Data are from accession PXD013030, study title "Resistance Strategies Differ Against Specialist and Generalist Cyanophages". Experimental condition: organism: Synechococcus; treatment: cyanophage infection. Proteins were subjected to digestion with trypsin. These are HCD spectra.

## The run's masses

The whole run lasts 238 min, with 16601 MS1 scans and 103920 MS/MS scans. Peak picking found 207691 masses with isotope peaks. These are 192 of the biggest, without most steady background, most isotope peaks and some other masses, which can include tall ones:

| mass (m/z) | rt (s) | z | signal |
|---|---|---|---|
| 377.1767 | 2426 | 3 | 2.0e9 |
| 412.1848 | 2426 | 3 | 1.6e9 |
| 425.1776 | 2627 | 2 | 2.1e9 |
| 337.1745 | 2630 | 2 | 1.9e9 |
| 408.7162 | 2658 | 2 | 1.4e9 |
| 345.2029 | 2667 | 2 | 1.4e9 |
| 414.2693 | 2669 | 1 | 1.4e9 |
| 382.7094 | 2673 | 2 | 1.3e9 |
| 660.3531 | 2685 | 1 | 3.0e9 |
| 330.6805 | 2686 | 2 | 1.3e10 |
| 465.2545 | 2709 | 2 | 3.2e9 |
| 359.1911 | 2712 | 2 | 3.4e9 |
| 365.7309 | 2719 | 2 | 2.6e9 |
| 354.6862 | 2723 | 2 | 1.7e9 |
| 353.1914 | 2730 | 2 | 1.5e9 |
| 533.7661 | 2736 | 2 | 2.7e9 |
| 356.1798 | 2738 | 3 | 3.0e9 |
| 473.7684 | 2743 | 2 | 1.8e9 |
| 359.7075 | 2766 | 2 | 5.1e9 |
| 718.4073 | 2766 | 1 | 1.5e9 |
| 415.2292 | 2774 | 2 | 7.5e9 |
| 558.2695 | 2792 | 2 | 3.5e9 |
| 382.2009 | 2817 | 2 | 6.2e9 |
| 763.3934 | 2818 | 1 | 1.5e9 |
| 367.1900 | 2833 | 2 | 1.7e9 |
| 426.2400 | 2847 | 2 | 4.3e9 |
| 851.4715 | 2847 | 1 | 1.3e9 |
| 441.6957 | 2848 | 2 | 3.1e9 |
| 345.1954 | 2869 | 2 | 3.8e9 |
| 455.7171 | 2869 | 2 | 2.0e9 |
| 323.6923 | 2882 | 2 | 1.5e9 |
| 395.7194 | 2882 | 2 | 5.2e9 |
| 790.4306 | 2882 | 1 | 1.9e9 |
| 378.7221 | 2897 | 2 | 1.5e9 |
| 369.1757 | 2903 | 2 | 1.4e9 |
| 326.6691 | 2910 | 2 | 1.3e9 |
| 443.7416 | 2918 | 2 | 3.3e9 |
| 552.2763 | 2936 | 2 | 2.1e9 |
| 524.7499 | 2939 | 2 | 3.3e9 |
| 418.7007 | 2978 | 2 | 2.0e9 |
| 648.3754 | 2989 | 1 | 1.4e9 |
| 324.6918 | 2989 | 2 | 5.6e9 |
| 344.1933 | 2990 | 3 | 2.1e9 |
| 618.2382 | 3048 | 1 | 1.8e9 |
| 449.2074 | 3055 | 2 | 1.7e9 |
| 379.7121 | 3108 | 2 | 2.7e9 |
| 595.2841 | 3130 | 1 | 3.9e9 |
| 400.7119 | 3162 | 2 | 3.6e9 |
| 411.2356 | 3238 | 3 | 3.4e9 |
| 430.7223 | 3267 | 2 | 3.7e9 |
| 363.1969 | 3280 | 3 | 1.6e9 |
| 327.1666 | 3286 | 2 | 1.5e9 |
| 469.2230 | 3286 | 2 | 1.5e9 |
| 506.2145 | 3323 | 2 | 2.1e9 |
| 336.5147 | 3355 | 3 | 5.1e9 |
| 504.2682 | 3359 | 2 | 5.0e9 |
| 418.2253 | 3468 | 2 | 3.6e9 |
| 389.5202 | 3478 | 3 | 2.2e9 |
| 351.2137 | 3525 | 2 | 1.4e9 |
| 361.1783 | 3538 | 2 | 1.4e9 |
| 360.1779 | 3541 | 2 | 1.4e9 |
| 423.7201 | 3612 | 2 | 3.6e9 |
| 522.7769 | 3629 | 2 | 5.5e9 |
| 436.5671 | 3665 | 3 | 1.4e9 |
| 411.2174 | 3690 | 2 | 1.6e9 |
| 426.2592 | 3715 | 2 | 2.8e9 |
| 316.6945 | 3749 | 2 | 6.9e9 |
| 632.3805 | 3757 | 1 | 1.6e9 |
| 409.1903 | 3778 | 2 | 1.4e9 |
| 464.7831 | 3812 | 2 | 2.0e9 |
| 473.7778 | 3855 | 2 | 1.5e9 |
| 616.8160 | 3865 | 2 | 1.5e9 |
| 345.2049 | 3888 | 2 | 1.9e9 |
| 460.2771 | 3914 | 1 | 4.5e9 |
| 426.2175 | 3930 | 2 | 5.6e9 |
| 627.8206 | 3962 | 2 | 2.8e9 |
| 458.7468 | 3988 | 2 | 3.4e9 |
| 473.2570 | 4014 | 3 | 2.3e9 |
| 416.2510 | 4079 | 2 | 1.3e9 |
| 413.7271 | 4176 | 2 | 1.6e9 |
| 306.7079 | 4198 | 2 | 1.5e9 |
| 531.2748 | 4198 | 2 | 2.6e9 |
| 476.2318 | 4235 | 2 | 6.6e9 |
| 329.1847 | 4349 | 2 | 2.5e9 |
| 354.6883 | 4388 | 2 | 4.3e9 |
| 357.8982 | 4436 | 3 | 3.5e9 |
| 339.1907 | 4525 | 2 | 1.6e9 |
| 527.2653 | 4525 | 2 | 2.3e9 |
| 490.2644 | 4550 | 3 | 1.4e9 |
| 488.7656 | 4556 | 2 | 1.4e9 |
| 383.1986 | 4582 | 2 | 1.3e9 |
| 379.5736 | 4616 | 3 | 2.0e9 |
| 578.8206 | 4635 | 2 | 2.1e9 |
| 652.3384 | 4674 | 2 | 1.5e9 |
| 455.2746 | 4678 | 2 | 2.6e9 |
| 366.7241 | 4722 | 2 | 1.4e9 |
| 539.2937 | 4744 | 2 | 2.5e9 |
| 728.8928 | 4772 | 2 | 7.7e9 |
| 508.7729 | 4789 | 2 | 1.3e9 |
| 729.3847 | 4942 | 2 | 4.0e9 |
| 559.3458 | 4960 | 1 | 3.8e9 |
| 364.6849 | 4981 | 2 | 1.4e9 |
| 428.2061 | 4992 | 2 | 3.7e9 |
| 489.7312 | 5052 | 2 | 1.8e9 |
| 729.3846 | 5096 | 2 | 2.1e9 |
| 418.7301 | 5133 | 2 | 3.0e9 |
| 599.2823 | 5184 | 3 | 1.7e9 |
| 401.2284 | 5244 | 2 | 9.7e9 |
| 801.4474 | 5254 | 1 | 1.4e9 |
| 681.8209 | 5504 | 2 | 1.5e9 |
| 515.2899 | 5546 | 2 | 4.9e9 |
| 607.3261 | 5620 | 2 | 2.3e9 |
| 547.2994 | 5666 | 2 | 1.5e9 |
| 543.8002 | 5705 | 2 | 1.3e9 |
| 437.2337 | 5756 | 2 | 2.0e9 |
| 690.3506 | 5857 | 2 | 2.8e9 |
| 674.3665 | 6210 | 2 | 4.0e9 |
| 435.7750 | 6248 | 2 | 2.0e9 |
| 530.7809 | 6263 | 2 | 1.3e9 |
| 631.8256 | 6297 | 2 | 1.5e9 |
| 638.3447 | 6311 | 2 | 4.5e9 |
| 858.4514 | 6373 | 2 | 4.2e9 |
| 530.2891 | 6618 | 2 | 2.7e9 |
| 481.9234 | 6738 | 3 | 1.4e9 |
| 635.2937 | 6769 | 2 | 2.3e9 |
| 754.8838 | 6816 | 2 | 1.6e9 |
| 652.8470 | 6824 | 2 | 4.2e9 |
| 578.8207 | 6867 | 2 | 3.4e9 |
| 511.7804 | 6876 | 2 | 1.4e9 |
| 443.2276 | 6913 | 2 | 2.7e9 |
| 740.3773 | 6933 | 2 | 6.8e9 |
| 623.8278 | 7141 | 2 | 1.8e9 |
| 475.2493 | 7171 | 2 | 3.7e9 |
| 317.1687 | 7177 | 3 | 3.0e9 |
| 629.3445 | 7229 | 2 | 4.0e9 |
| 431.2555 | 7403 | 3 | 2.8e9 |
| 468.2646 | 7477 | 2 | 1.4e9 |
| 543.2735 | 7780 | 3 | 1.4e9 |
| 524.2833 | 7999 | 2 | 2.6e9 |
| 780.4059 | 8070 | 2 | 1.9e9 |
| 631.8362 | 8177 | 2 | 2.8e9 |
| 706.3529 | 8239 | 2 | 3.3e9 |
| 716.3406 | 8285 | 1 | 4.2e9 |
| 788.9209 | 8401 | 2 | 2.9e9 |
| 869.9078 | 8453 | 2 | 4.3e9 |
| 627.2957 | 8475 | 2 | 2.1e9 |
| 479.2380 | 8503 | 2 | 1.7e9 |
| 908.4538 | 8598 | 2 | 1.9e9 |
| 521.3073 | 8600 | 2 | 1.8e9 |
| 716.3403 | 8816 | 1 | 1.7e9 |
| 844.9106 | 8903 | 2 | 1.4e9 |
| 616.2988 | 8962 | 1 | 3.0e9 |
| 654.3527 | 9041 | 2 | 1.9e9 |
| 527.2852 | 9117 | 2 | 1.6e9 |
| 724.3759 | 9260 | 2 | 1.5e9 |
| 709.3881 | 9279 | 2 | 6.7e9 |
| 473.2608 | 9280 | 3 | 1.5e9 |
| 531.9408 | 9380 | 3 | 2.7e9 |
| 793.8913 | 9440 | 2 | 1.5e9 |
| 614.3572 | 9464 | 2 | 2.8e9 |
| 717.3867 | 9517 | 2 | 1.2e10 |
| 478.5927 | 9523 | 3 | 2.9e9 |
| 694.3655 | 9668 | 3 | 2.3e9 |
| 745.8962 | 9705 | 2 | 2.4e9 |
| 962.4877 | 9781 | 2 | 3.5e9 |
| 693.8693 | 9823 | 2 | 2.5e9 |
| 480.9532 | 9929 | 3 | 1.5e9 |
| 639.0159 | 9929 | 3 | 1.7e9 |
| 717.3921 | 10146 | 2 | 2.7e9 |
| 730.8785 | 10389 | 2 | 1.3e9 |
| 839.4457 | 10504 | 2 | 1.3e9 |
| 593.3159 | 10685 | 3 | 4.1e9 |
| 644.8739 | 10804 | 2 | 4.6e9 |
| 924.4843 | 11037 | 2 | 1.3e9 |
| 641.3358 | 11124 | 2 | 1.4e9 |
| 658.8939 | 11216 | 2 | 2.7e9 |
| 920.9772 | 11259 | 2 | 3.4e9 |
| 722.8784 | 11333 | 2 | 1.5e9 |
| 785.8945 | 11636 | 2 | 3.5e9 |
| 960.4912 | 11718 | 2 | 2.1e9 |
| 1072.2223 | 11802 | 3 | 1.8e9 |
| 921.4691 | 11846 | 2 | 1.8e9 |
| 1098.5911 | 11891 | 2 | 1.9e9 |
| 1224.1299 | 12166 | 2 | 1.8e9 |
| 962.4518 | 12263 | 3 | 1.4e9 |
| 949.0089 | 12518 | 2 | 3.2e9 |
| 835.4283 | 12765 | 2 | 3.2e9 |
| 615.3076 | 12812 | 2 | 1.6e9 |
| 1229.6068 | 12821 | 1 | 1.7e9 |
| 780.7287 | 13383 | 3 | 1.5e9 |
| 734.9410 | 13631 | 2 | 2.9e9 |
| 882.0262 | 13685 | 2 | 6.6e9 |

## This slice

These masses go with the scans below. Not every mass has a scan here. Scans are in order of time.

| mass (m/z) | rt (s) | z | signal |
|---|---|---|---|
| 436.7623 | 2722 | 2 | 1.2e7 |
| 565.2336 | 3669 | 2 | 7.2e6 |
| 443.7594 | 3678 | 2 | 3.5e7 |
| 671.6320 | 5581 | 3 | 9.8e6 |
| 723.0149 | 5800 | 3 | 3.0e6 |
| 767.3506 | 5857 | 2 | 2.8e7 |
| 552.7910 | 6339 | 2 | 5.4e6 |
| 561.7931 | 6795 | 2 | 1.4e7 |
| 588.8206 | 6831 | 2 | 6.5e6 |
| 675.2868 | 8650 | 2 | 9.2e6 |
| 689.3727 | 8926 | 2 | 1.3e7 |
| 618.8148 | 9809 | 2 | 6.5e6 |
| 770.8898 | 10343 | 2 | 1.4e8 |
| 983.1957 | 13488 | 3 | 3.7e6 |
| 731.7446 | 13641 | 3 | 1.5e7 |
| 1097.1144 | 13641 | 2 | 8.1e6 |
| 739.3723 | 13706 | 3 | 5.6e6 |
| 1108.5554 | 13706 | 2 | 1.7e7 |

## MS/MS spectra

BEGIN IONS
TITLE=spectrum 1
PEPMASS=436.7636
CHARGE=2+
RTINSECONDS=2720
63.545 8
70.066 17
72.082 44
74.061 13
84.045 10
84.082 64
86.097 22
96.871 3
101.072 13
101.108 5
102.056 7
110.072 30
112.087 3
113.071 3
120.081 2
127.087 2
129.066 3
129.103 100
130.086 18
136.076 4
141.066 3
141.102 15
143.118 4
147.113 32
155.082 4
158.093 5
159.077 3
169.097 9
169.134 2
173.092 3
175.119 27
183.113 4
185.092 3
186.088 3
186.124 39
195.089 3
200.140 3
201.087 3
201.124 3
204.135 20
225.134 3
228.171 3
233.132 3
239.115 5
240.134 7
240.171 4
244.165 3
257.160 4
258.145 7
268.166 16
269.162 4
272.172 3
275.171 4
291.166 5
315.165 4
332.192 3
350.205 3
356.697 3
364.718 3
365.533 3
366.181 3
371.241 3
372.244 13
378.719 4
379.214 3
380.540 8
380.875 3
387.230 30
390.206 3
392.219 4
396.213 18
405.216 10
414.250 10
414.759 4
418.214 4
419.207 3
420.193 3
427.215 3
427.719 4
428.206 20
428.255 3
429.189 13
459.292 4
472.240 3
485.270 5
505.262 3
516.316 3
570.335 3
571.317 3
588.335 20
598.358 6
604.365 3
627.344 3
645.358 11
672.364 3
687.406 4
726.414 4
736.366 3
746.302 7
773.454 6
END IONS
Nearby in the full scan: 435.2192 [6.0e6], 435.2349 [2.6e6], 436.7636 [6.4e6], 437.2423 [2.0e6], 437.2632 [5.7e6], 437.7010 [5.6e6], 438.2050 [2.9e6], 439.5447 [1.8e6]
Fragment annotation: no ion series assigned
Best match: no reliable match

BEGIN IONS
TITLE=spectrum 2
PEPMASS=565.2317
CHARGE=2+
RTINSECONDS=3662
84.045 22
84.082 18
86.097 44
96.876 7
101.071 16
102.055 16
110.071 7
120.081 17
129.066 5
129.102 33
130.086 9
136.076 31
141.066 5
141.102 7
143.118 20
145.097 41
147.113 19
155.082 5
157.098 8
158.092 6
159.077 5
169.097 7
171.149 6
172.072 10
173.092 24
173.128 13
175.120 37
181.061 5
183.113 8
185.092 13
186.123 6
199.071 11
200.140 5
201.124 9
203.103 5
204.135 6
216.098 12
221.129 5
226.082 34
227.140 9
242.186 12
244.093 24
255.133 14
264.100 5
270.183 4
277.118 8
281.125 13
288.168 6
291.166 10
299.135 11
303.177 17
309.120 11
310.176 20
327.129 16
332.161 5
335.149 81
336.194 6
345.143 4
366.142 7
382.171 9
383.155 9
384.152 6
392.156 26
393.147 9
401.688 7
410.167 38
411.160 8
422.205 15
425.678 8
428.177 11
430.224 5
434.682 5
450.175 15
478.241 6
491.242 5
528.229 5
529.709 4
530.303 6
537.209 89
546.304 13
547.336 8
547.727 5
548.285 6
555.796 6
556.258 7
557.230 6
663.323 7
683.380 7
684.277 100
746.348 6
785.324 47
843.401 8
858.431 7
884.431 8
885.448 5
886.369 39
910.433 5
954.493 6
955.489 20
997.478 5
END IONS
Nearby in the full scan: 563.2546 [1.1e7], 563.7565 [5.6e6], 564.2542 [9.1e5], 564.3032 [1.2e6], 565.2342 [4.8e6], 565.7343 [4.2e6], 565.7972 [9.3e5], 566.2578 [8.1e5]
Fragment annotation: 84.05 imm E-H2O | 102.06 a1 | 120.08 imm F | 158.09 y1-NH3 | 175.12 y1 | 216.10 a2 | 226.08 b2-H2O | 244.09 b2 | 327.13 b3-H2O | 335.15 y2 | 345.14 b3 | 428.18 b4-H2O | 434.68 y7-H2O²⁺ | 450.18 y3 | 537.21 y4 | 684.28 y5 | 785.32 y6 | 886.37 y7
Best match: ENTTFSDC(+57.02)R
Probability correct: 99%

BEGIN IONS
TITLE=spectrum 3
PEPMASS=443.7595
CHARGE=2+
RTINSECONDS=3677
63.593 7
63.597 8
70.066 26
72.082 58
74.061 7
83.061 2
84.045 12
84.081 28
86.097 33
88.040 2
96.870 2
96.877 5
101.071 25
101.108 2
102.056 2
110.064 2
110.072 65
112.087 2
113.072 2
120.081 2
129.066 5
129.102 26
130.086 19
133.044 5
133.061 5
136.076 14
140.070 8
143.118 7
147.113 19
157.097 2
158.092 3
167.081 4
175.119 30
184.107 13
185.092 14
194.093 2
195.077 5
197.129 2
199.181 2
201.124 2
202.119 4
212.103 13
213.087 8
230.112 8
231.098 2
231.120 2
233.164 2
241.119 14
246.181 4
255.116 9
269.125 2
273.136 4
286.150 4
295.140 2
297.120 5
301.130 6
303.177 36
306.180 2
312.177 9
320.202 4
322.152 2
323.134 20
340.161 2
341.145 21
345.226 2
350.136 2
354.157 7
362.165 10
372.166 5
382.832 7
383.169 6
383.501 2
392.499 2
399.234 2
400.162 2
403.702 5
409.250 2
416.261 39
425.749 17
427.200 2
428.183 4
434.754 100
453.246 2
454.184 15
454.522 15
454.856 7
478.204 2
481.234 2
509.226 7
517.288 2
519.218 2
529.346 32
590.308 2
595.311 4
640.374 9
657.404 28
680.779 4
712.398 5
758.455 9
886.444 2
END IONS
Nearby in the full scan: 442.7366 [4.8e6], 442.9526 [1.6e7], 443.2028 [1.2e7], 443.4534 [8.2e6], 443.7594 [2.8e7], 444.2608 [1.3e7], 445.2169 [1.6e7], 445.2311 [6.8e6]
Fragment annotation: 74.06 imm T | 84.05 imm Q-NH3 | 86.10 imm L/I | 101.07 a1 | 112.09 imm R-NH3 | 158.09 y1-NH3 | 175.12 y1 | 202.12 a2 | 212.10 b2-H2O | 213.09 b2-NH3 | 230.11 b2 | 286.15 y2-NH3 | 303.18 y2 | 340.16 b3-H2O | 341.15 b3-NH3 | 399.23 y3-NH3 | 416.26 y3 | 434.75 precursor-H2O²⁺ | 453.25 b4-H2O | 529.35 y4 | 640.37 y5-NH3 | 657.40 y5 | 712.40 b6 | 758.46 y6
Best match: QTQLIQR
Probability correct: 99%

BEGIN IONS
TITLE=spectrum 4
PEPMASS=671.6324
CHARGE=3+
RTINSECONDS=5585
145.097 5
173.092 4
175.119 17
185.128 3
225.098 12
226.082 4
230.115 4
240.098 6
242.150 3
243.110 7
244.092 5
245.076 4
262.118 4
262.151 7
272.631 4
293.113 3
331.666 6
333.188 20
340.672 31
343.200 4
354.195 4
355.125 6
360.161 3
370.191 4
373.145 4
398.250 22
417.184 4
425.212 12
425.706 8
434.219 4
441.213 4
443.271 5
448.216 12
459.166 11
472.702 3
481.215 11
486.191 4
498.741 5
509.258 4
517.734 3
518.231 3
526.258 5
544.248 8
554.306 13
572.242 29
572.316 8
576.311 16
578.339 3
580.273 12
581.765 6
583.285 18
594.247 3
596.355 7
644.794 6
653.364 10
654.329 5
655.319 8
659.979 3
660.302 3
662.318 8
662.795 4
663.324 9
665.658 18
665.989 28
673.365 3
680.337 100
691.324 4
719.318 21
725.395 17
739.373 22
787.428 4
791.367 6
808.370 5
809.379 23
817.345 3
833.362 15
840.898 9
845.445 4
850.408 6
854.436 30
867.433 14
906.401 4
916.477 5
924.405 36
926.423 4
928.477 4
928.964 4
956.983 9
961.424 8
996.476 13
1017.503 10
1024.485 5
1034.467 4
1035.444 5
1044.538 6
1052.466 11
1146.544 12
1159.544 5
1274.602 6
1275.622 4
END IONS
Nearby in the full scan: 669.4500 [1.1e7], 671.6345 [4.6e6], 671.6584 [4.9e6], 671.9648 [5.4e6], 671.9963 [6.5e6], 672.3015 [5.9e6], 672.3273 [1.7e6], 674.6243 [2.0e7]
Fragment annotation: 175.12 y1 | 225.10 b2 | 243.11 internal-NQ | 244.09 internal-QD | 245.08 internal-DE | 262.12 internal-FN | 262.15 y2 | 331.67 y6-H2O²⁺ | 340.67 y6²⁺ | 360.16 b6²⁺ | 417.18 b7²⁺ | 425.21 y3 | 459.17 b4 | 472.70 b8-NH3²⁺ | 481.22 b8²⁺ | 517.73 y9-H2O²⁺ | 518.23 y9-H2O²⁺ isotope | 526.26 y4 | 581.77 y10-H2O²⁺ | 583.29 y5 | 594.25 b10-NH3²⁺ | 655.32 b6-CH4SO | 680.34 y6 | 691.32 a6 | 719.32 b6 | 791.37 y7-H2O | 809.38 y7 | 833.36 b7 | 906.40 y8-H2O | 924.41 y8 | 961.42 b8 | 1035.44 y9-NH3 | 1052.47 y9
Best match: SHSM(+15.99)IFNQQDEPGTYSR
Probability correct: 99%

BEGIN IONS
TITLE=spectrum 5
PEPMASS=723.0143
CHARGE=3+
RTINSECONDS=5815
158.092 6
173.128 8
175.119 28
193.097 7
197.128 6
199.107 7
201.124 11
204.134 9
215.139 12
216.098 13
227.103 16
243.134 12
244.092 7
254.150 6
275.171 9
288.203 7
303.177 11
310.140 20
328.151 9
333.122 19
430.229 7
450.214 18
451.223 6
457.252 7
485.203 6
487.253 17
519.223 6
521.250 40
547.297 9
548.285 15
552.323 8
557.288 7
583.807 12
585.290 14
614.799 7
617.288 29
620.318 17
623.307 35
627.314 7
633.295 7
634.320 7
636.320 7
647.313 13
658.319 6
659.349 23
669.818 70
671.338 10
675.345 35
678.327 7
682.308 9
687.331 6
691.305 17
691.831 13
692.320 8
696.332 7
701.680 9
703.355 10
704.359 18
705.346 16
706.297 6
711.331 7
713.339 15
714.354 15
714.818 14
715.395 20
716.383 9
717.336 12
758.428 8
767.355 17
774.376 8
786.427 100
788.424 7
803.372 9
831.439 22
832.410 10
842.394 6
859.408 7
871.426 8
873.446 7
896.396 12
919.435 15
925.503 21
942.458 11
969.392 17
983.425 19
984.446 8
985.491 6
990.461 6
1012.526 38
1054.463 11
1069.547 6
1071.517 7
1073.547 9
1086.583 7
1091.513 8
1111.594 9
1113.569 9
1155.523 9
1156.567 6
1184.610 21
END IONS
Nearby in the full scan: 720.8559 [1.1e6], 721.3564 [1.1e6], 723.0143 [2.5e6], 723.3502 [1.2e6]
Fragment annotation: 158.09 y1-NH3 | 175.12 y1 | 303.18 y2 | 310.14 internal-PET-H2O | 328.15 internal-PET | 450.21 y3 | 457.25 y4-CH4SO | 519.22 y9-NH3²⁺ | 521.25 y4 | 548.29 b10-H2O²⁺ | 552.32 b5 | 557.29 b10²⁺ | 583.81 b11-H2O²⁺ | 620.32 y5 | 627.31 b12-H2O²⁺ | 636.32 b12²⁺ | 682.31 y12-H2O²⁺ | 691.31 y12²⁺ | 691.83 b13-H2O²⁺ | 692.32 b13-NH3²⁺ | 701.68 precursor-CH4SO³⁺ | 703.36 y6-CH4SO | 715.40 b6 | 717.34 precursor-NH3³⁺ | 758.43 a7 | 767.36 y6 | 774.38 b14²⁺ | 786.43 b7 | 859.41 b16²⁺ | 896.40 y7 | 919.44 y8-CH4SO | 983.43 y8 | 990.46 y9-CH4SO | 1012.53 b9 | 1054.46 y9 | 1091.51 y10-CH4SO | 1113.57 b10 | 1155.52 y10 | 1184.61 b11
Best match: RPQAVYAPETASEM(+15.99)VAM(+15.99)QR
Probability correct: 99%

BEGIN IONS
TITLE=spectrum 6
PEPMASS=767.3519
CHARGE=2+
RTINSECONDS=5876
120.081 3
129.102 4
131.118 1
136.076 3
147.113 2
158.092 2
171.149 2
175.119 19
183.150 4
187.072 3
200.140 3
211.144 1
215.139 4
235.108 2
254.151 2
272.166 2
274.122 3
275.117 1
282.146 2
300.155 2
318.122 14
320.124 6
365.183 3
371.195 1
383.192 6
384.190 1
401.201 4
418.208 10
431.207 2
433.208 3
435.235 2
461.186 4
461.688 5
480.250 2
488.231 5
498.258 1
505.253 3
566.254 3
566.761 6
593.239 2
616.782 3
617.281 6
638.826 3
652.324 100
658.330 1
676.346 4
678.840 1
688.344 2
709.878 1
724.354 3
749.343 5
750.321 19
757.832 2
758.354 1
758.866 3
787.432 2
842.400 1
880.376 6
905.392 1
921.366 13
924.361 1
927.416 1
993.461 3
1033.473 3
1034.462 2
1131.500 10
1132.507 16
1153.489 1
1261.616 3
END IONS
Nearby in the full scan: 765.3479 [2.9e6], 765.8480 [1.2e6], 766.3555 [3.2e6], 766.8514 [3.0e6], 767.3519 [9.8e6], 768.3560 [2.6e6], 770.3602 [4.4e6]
Fragment annotation: 158.09 y1-NH3 | 175.12 y1 | 187.07 b2 | 282.15 b3-H2O | 300.16 b3 | 383.19 b4-H2O | 401.20 b4 | 461.19 y7²⁺ | 461.69 y7²⁺ isotope | 480.25 b5-H2O | 498.26 b5 | 566.25 y9²⁺ | 616.78 y10²⁺ | 617.28 y10²⁺ isotope | 757.83 precursor-NH3²⁺ | 921.37 y7 | 1034.46 y8 | 1131.50 y9 | 1132.51 y9 isotope
Best match: EGITPLPC(+57.02)SQC(+57.02)NR as its M+2 isotope
Probability correct: 90%

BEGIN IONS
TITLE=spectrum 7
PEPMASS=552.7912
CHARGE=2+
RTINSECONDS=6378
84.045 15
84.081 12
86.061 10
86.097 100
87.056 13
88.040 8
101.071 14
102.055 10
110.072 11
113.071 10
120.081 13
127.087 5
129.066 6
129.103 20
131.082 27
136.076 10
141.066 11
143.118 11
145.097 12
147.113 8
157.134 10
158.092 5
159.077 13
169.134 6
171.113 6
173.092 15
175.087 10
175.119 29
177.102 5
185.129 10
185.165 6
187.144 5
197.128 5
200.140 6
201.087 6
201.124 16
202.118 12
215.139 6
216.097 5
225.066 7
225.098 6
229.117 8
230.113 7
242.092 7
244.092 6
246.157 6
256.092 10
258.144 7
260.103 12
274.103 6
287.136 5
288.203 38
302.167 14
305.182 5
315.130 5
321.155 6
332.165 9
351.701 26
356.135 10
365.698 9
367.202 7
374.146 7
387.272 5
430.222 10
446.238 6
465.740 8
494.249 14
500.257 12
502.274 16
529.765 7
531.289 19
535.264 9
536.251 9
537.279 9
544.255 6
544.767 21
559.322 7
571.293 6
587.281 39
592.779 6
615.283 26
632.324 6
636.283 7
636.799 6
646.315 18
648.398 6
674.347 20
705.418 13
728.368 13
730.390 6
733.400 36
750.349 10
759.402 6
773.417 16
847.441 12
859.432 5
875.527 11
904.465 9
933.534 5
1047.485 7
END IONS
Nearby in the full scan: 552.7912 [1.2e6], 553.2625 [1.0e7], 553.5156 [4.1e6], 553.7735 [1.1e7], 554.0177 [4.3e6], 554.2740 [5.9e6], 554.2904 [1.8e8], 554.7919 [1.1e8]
Fragment annotation: 84.05 imm E-H2O | 86.10 imm L/I | 88.04 imm D | 102.06 imm E | 157.13 a2 | 158.09 y1-NH3 | 175.12 y1 | 185.13 b2 | 246.16 y2 | 332.17 b3 | 446.24 y4 | 559.32 y5 | 674.35 y6 | 730.39 b7 | 773.42 y7 | 859.43 b8
Best match: LAM(+15.99)VDLAEAR
Probability correct: 99%

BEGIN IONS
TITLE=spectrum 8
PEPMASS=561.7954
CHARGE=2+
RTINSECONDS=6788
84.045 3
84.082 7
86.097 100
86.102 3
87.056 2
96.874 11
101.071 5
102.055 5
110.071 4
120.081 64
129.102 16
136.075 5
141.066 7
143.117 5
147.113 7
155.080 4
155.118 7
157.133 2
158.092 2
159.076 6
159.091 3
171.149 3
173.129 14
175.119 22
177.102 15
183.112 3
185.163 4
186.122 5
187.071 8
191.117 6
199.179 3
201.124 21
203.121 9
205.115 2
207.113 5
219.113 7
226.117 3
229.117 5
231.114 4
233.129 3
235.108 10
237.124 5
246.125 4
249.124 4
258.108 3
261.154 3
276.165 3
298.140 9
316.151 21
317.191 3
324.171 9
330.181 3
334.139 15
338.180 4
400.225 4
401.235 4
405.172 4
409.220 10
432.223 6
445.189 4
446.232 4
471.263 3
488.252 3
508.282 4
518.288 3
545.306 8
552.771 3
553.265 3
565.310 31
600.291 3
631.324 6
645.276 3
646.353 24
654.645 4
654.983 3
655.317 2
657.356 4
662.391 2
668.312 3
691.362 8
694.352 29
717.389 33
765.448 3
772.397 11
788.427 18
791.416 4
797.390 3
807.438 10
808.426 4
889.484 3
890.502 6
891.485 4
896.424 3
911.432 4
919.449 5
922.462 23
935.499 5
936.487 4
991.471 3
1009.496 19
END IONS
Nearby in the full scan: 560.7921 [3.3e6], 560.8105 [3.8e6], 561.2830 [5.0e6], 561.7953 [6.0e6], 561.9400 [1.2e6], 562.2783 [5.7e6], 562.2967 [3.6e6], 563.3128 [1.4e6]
Fragment annotation: 84.05 imm E-H2O | 86.10 imm L/I | 102.06 imm E | 136.08 imm Y | 158.09 y1-NH3 | 173.13 a2 | 175.12 y1 | 183.11 b2-H2O | 201.12 b2 | 298.14 b3-H2O | 316.15 b3 | 338.18 y2 | 409.22 y3 | 565.31 y5 | 694.35 y6 | 807.44 y7 | 922.46 y8 | 1009.50 y9
Best match: LSDLEGVAYR
Probability correct: 99%

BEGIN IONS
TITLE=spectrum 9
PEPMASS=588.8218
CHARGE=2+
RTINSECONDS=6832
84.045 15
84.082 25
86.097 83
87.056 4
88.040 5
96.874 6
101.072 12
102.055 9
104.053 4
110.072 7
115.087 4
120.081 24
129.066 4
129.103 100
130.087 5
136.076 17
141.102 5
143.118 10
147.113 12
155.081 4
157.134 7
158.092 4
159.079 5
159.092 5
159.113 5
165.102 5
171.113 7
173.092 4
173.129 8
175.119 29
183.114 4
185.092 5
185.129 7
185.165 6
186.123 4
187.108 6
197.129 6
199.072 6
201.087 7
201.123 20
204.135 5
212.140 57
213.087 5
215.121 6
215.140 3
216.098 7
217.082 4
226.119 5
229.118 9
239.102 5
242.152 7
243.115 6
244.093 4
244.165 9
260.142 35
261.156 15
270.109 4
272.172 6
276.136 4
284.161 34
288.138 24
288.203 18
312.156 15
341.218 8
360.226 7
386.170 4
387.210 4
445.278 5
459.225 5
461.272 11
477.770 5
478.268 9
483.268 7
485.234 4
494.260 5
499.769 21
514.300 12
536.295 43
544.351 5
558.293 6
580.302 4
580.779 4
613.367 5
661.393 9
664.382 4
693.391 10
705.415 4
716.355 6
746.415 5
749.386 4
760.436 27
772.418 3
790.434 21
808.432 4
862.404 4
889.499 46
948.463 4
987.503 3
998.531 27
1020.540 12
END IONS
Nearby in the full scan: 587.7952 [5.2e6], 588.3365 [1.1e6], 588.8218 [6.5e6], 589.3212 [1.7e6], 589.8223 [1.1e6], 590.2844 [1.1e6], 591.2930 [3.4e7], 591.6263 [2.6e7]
Fragment annotation: 84.05 imm E-H2O | 84.08 imm K-NH3 | 86.10 imm L/I | 102.06 imm E | 104.05 imm M | 129.10 a1 | 130.09 y1-NH3 | 147.11 y1 | 186.12 y2-H2O | 187.11 y2-NH3 | 204.14 y2 | 260.14 a2 | 261.16 y3 | 288.14 b2 | 360.23 y4 | 387.21 b3 | 461.27 y5 | 580.30 precursor-NH3²⁺ | 661.39 y7 | 772.42 y8-H2O | 790.43 y8 | 889.50 y9 | 1020.54 y10
Best match: (+57.02)-VMVESITVGGK
Probability correct: 85%

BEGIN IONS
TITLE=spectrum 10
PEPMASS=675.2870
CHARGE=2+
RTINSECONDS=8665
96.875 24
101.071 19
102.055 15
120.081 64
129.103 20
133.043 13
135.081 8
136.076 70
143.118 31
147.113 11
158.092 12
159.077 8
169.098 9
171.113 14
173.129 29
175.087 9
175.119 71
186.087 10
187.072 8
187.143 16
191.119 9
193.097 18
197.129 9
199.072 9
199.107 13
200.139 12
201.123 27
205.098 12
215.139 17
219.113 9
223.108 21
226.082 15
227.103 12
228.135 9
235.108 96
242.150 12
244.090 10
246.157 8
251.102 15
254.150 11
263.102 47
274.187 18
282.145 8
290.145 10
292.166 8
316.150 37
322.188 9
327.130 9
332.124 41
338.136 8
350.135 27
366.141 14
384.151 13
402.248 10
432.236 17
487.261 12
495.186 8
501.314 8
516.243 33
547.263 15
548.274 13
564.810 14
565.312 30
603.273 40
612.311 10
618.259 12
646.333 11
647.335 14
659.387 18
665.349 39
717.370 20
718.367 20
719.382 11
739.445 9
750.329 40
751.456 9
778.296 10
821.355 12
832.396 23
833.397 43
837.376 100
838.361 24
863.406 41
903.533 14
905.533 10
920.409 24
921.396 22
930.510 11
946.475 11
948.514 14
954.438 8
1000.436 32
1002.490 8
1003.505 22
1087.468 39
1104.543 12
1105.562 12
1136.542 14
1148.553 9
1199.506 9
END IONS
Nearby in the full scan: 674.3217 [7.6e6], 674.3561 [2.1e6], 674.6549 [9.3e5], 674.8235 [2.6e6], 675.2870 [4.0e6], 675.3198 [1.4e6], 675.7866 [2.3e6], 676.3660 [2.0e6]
Fragment annotation: 102.06 imm E | 120.08 imm F | 136.08 imm Y | 158.09 y1-NH3 | 175.12 y1 | 235.11 a2 | 263.10 b2 | 290.15 y2 | 332.12 b3-H2O | 338.14 internal-SYS | 350.14 b3 | 495.19 b4-H2O | 516.24 y4 | 603.27 y5 | 837.38 y7 | 1000.44 y8 | 1087.47 y9
Best match: DFSYSFSPEDR
Probability correct: 99%

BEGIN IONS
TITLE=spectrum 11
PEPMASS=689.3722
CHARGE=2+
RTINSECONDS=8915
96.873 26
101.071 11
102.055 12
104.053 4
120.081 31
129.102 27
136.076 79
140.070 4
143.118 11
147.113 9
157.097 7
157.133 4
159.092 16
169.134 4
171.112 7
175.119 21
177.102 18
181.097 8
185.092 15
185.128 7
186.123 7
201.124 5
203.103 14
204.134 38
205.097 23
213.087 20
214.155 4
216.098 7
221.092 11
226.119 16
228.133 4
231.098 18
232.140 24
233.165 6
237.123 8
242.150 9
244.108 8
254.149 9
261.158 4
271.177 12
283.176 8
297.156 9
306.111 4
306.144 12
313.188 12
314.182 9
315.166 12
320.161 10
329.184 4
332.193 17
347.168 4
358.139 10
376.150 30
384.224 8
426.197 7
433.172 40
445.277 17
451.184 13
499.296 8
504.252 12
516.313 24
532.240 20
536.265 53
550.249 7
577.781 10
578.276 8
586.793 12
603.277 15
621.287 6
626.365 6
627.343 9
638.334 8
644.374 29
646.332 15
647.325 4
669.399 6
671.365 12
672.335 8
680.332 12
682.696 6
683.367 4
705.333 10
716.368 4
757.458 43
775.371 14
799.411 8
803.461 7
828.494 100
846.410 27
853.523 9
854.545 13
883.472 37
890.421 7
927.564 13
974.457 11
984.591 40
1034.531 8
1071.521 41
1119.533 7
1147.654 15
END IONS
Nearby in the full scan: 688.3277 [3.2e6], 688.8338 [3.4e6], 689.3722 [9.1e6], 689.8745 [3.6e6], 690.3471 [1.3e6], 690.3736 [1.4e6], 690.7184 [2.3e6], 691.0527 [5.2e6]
Fragment annotation: 101.07 imm Q | 102.06 a1 | 129.10 y1-H2O | 136.08 imm Y | 143.12 internal-VA-CO | 147.11 y1 | 157.10 internal-GV | 157.13 internal-AL-CO | 171.11 internal-VA | 185.13 internal-AL | 186.12 y2-H2O | 203.10 a2 | 204.13 y2 | 213.09 b2-H2O | 214.16 internal-LQ-CO | 221.09 internal-YG | 228.13 internal-GVA | 231.10 b2 | 242.15 internal-LQ | 313.19 internal-ALQ | 314.18 y3-H2O | 315.17 y3-NH3 | 320.16 internal-YGV | 332.19 y3 | 376.15 b3-H2O | 384.22 internal-ALQA | 433.17 b4-H2O | 445.28 y4 | 451.18 b4 | 516.31 y5 | 532.24 b5-H2O | 550.25 b5 | 603.28 b6-H2O | 621.29 b6 | 627.34 y6-NH3 | 644.37 y6 | 716.37 b7-H2O | 757.46 y7 | 828.49 y8 | 927.56 y9 | 984.59 y10 | 1147.65 y11
Best match: ETYGVALQALQGK
Probability correct: 99%

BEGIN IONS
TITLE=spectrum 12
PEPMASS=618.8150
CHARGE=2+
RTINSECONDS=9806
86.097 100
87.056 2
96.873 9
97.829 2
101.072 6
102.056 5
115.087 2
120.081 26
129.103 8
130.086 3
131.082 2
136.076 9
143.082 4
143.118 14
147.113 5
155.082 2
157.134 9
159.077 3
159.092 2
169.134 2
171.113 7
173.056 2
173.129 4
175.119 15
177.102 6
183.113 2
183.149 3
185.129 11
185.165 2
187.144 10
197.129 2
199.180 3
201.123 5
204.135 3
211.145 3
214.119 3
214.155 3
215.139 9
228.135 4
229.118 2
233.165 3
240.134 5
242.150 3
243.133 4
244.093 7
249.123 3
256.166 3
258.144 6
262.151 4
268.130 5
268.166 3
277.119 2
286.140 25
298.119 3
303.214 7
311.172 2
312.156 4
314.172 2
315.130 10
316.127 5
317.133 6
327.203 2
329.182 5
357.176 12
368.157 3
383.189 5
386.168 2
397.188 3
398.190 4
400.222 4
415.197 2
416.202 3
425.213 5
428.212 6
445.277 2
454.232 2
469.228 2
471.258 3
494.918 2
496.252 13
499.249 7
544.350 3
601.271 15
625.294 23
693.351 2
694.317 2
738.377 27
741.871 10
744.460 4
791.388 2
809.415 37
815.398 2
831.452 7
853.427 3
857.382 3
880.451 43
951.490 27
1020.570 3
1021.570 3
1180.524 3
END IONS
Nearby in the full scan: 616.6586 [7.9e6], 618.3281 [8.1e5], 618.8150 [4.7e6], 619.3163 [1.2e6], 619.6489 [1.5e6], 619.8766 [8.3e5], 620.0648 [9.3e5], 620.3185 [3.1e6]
Fragment annotation: 86.10 imm L/I | 102.06 imm E | 115.09 internal-AA-CO | 136.08 imm Y | 143.08 internal-AA | 157.13 internal-IA-CO | 173.06 b2 | 175.12 y1 | 185.13 internal-IA | 201.12 internal-DI-CO | 214.12 internal-AAA | 215.14 internal-LE-CO | 229.12 internal-DI | 243.13 internal-LE | 256.17 internal-IAA | 258.14 a3 | 262.15 y2 | 268.13 b3-H2O | 286.14 b3 | 314.17 internal-ALE | 327.20 internal-IAAA | 329.18 a4 | 357.18 b4 | 400.22 a5 | 425.21 y3 | 428.21 b5 | 471.26 a6 | 496.25 y4 | 499.25 b6 | 625.29 y5 | 738.38 y6 | 809.42 y7 | 880.45 y8 | 951.49 y9
Best match: GDIAAALEAYSR
Probability correct: 99%

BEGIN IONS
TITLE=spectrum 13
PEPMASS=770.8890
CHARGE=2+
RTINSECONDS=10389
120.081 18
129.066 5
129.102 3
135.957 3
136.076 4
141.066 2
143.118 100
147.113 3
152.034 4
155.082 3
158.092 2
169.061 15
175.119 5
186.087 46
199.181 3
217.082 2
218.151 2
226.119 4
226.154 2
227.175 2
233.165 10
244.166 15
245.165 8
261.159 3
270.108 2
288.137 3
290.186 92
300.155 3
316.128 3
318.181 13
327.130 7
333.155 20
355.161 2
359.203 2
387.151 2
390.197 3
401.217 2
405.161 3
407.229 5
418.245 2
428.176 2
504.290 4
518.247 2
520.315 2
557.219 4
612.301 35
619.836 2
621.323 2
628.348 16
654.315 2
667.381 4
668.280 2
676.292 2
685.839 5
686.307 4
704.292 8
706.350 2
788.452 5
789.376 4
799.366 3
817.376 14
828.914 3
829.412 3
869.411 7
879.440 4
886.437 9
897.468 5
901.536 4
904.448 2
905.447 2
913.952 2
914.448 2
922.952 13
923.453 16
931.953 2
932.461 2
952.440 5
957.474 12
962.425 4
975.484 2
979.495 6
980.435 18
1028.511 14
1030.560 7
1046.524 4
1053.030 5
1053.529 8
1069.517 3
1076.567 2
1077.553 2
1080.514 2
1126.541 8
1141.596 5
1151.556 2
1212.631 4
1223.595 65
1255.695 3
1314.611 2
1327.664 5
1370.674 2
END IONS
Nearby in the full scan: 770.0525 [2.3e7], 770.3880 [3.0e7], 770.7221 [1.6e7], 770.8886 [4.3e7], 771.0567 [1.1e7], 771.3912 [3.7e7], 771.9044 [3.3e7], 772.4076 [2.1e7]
Fragment annotation: no ion series assigned
Best match: none found

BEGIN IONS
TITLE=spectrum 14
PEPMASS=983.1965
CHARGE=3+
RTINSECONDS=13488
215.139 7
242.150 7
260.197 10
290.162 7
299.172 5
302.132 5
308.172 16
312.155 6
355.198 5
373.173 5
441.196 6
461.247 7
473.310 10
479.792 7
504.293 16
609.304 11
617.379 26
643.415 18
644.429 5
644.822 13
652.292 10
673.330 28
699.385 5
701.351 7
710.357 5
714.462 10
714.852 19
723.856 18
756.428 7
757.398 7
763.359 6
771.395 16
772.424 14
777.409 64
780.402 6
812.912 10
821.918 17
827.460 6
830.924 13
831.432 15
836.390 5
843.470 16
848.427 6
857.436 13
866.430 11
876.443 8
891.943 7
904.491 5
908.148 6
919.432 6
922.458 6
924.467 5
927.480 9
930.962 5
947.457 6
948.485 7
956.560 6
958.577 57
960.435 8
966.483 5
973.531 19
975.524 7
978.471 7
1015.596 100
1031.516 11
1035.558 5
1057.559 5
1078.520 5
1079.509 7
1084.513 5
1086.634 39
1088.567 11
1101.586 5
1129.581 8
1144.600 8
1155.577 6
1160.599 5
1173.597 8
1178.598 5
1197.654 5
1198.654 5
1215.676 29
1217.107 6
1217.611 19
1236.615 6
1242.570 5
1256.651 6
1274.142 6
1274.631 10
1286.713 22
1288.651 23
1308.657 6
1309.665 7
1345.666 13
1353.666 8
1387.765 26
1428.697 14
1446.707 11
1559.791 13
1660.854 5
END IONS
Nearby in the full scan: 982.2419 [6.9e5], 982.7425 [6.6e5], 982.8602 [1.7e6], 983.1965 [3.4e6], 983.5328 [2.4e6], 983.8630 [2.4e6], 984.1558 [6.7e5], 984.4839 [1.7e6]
Fragment annotation: 215.14 internal-TL | 242.15 internal-AGL | 260.20 y2 | 290.16 b3-H2O | 308.17 b3 | 312.16 internal-PVD | 373.17 internal-TAEA | 441.20 internal-PVDE | 473.31 y4 | 479.79 y9²⁺ | 504.29 b5 | 609.30 b11²⁺ | 617.38 b6 | 643.42 y6 | 644.82 b12²⁺ | 673.33 b13²⁺ | 714.46 y7 | 714.85 b14-H2O²⁺ | 723.86 b14²⁺ | 771.40 b15-H2O²⁺ | 777.41 b7 | 780.40 b15²⁺ | 821.92 b16-H2O²⁺ | 830.92 b16²⁺ | 831.43 b16²⁺ isotope | 857.44 b17-H2O²⁺ | 930.96 b18²⁺ | 958.58 y9 | 966.48 b19²⁺ | 973.53 b9 | 1015.60 y10 | 1086.63 y11 | 1088.57 b10 | 1197.65 y12-H2O | 1198.65 y12-NH3 | 1215.68 y12 | 1217.61 b11 | 1286.71 y13 | 1288.65 b12 | 1345.67 b13 | 1387.77 y14 | 1428.70 b14-H2O | 1446.71 b14 | 1559.79 b15 | 1660.85 b16
Best match: HGLPVLC(+57.02)PVDEAGTLTAEAGPFAGLNVLK as its M+1 isotope
Probability correct: 90%

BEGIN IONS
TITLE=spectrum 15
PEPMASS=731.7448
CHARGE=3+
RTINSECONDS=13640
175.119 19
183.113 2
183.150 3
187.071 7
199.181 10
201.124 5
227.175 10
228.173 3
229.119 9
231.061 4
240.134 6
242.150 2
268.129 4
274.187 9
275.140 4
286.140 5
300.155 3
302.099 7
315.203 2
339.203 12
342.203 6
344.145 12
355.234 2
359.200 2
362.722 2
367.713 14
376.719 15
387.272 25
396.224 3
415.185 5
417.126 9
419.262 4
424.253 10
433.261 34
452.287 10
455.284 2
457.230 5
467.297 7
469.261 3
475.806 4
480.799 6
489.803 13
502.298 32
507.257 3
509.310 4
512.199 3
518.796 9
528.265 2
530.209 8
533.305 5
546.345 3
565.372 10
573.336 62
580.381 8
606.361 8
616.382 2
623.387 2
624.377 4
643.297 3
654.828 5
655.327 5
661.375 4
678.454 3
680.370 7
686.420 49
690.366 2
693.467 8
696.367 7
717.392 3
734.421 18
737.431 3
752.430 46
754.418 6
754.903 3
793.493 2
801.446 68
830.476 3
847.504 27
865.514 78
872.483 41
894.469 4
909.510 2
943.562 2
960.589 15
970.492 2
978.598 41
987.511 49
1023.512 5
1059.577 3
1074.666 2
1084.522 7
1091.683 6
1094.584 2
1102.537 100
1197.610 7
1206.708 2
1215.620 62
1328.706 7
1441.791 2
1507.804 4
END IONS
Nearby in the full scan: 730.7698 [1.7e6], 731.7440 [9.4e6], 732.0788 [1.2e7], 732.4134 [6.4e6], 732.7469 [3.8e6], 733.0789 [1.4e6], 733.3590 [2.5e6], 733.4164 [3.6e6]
Fragment annotation: 175.12 y1 | 187.07 b2 | 199.18 internal-LL-CO | 201.12 internal-LD-CO | 227.18 internal-LL | 228.17 internal-VK | 229.12 internal-LD | 231.06 internal-DD | 242.15 internal-LQ | 268.13 b3-H2O | 274.19 y2 | 286.14 b3 | 300.16 internal-ADL | 302.10 internal-DDA | 339.20 internal-PLQ | 342.20 internal-LLD | 344.15 internal-LDD | 355.23 internal-LQL | 367.71 b7-H2O²⁺ | 376.72 b7²⁺ | 387.27 y3 | 396.22 b4-H2O | 415.19 internal-LDDA | 417.13 internal-DDAD | 424.25 b8-H2O²⁺ | 433.26 b8²⁺ | 452.29 internal-PLQL | 455.28 internal-LLLD | 457.23 internal-LLDD | 467.30 internal-KPLQ | 480.80 b9-H2O²⁺ | 489.80 b9²⁺ | 502.30 y4 | 546.35 b10²⁺ | 565.37 internal-PLQLL | 573.34 y5 | 606.36 b6-H2O | 624.38 b6 | 661.38 b12²⁺ | 678.45 internal-PLQLLL | 686.42 y6 | 734.42 b7-H2O | 752.43 b7 | 801.45 y7 | 847.50 b8-H2O | 865.51 b8 | 872.48 y8 | 960.59 b9-H2O | 970.49 y9-NH3 | 978.60 b9 | 987.51 y9 | 1084.52 y10-H2O | 1091.68 b10 | 1102.54 y10 | 1197.61 y11-H2O | 1206.71 b11 | 1215.62 y11 | 1328.71 y12 | 1441.79 y13 | 1507.80 b14
Best match: EGVKPLQLLLDDADLADLVR
Probability correct: 99%

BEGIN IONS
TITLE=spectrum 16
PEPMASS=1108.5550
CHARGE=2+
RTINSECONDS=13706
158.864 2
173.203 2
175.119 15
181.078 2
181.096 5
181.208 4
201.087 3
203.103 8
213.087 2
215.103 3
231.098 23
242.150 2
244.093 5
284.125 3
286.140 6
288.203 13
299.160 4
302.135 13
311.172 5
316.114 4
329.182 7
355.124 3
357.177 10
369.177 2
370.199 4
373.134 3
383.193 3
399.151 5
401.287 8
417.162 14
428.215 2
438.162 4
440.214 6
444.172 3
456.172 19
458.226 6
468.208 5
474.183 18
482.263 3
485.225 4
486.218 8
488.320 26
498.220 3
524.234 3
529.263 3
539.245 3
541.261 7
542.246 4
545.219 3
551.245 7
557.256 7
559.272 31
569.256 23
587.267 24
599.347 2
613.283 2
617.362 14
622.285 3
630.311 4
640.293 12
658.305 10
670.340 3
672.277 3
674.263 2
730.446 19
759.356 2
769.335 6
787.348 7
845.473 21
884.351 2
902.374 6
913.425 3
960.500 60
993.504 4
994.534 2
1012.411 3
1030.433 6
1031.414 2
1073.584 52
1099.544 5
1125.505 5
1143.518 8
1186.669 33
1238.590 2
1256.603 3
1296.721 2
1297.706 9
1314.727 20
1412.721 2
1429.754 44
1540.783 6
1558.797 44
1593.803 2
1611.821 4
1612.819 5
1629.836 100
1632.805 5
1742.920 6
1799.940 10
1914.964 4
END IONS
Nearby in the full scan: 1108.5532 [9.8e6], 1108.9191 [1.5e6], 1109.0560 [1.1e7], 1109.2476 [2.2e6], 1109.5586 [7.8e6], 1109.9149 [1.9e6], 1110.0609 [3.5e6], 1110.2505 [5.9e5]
Fragment annotation: 175.12 y1 | 201.09 internal-EA | 203.10 a2 | 213.09 b2-H2O | 231.10 b2 | 242.15 internal-QL | 244.09 internal-DQ | 284.13 b3-H2O | 286.14 internal-DGI | 288.20 y2 | 302.14 b3 | 316.11 internal-EAD | 355.12 internal-EDQ-H2O | 357.18 internal-DQL | 373.13 internal-EDQ | 399.15 b4-H2O | 401.29 y3 | 417.16 b4 | 444.17 internal-AEDQ | 456.17 b5-H2O | 474.18 b5 | 486.22 internal-EDQL | 488.32 y4 | 559.27 a6 | 569.26 b6-H2O | 587.27 b6 | 599.35 y5-H2O | 617.36 y5 | 630.31 a7 | 640.29 b7-H2O | 658.31 b7 | 730.45 y6 | 759.36 a8 | 769.34 b8-H2O | 787.35 b8 | 845.47 y7 | 902.37 b9 | 960.50 y8 | 993.50 y18²⁺ | 1030.43 b10 | 1073.58 y9 | 1099.54 precursor-H2O²⁺ | 1125.51 b11-H2O | 1143.52 b11 | 1186.67 y10 | 1238.59 b12-H2O | 1256.60 b12 | 1296.72 y11-H2O | 1297.71 y11-NH3 | 1314.73 y11 | 1412.72 y12-NH3 | 1429.75 y12 | 1540.78 y13-H2O | 1558.80 y13 | 1611.82 y14-H2O | 1612.82 y14-NH3 | 1629.84 y14 | 1742.92 y15 | 1799.94 y16 | 1914.96 y17
Best match: TEADGIAEDQLIDDLESLLR
Probability correct: 99%

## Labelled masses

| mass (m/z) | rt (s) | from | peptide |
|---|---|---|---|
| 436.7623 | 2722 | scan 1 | no label |
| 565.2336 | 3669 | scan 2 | ENTTFSDC(+57.02)R |
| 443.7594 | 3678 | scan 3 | QTQLIQR |
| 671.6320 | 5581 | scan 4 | SHSM(+15.99)IFNQQDEPGTYSR |
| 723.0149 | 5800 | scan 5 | RPQAVYAPETASEM(+15.99)VAM(+15.99)QR |
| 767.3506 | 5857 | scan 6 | EGITPLPC(+57.02)SQC(+57.02)NR as its M+2 isotope |
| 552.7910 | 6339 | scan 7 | LAM(+15.99)VDLAEAR |
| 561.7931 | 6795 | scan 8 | LSDLEGVAYR |
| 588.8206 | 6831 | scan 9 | (+57.02)-VMVESITVGGK |
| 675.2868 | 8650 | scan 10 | DFSYSFSPEDR |
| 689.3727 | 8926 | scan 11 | ETYGVALQALQGK |
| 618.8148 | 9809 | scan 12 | GDIAAALEAYSR |
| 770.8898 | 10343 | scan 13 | no label |
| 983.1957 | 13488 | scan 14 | HGLPVLC(+57.02)PVDEAGTLTAEAGPFAGLNVLK as its M+1 isotope |
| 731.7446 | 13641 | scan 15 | EGVKPLQLLLDDADLADLVR |
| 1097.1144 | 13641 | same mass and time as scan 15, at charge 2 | EGVKPLQLLLDDADLADLVR |
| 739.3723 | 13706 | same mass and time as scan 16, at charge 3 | TEADGIAEDQLIDDLESLLR |
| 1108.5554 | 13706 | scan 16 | TEADGIAEDQLIDDLESLLR |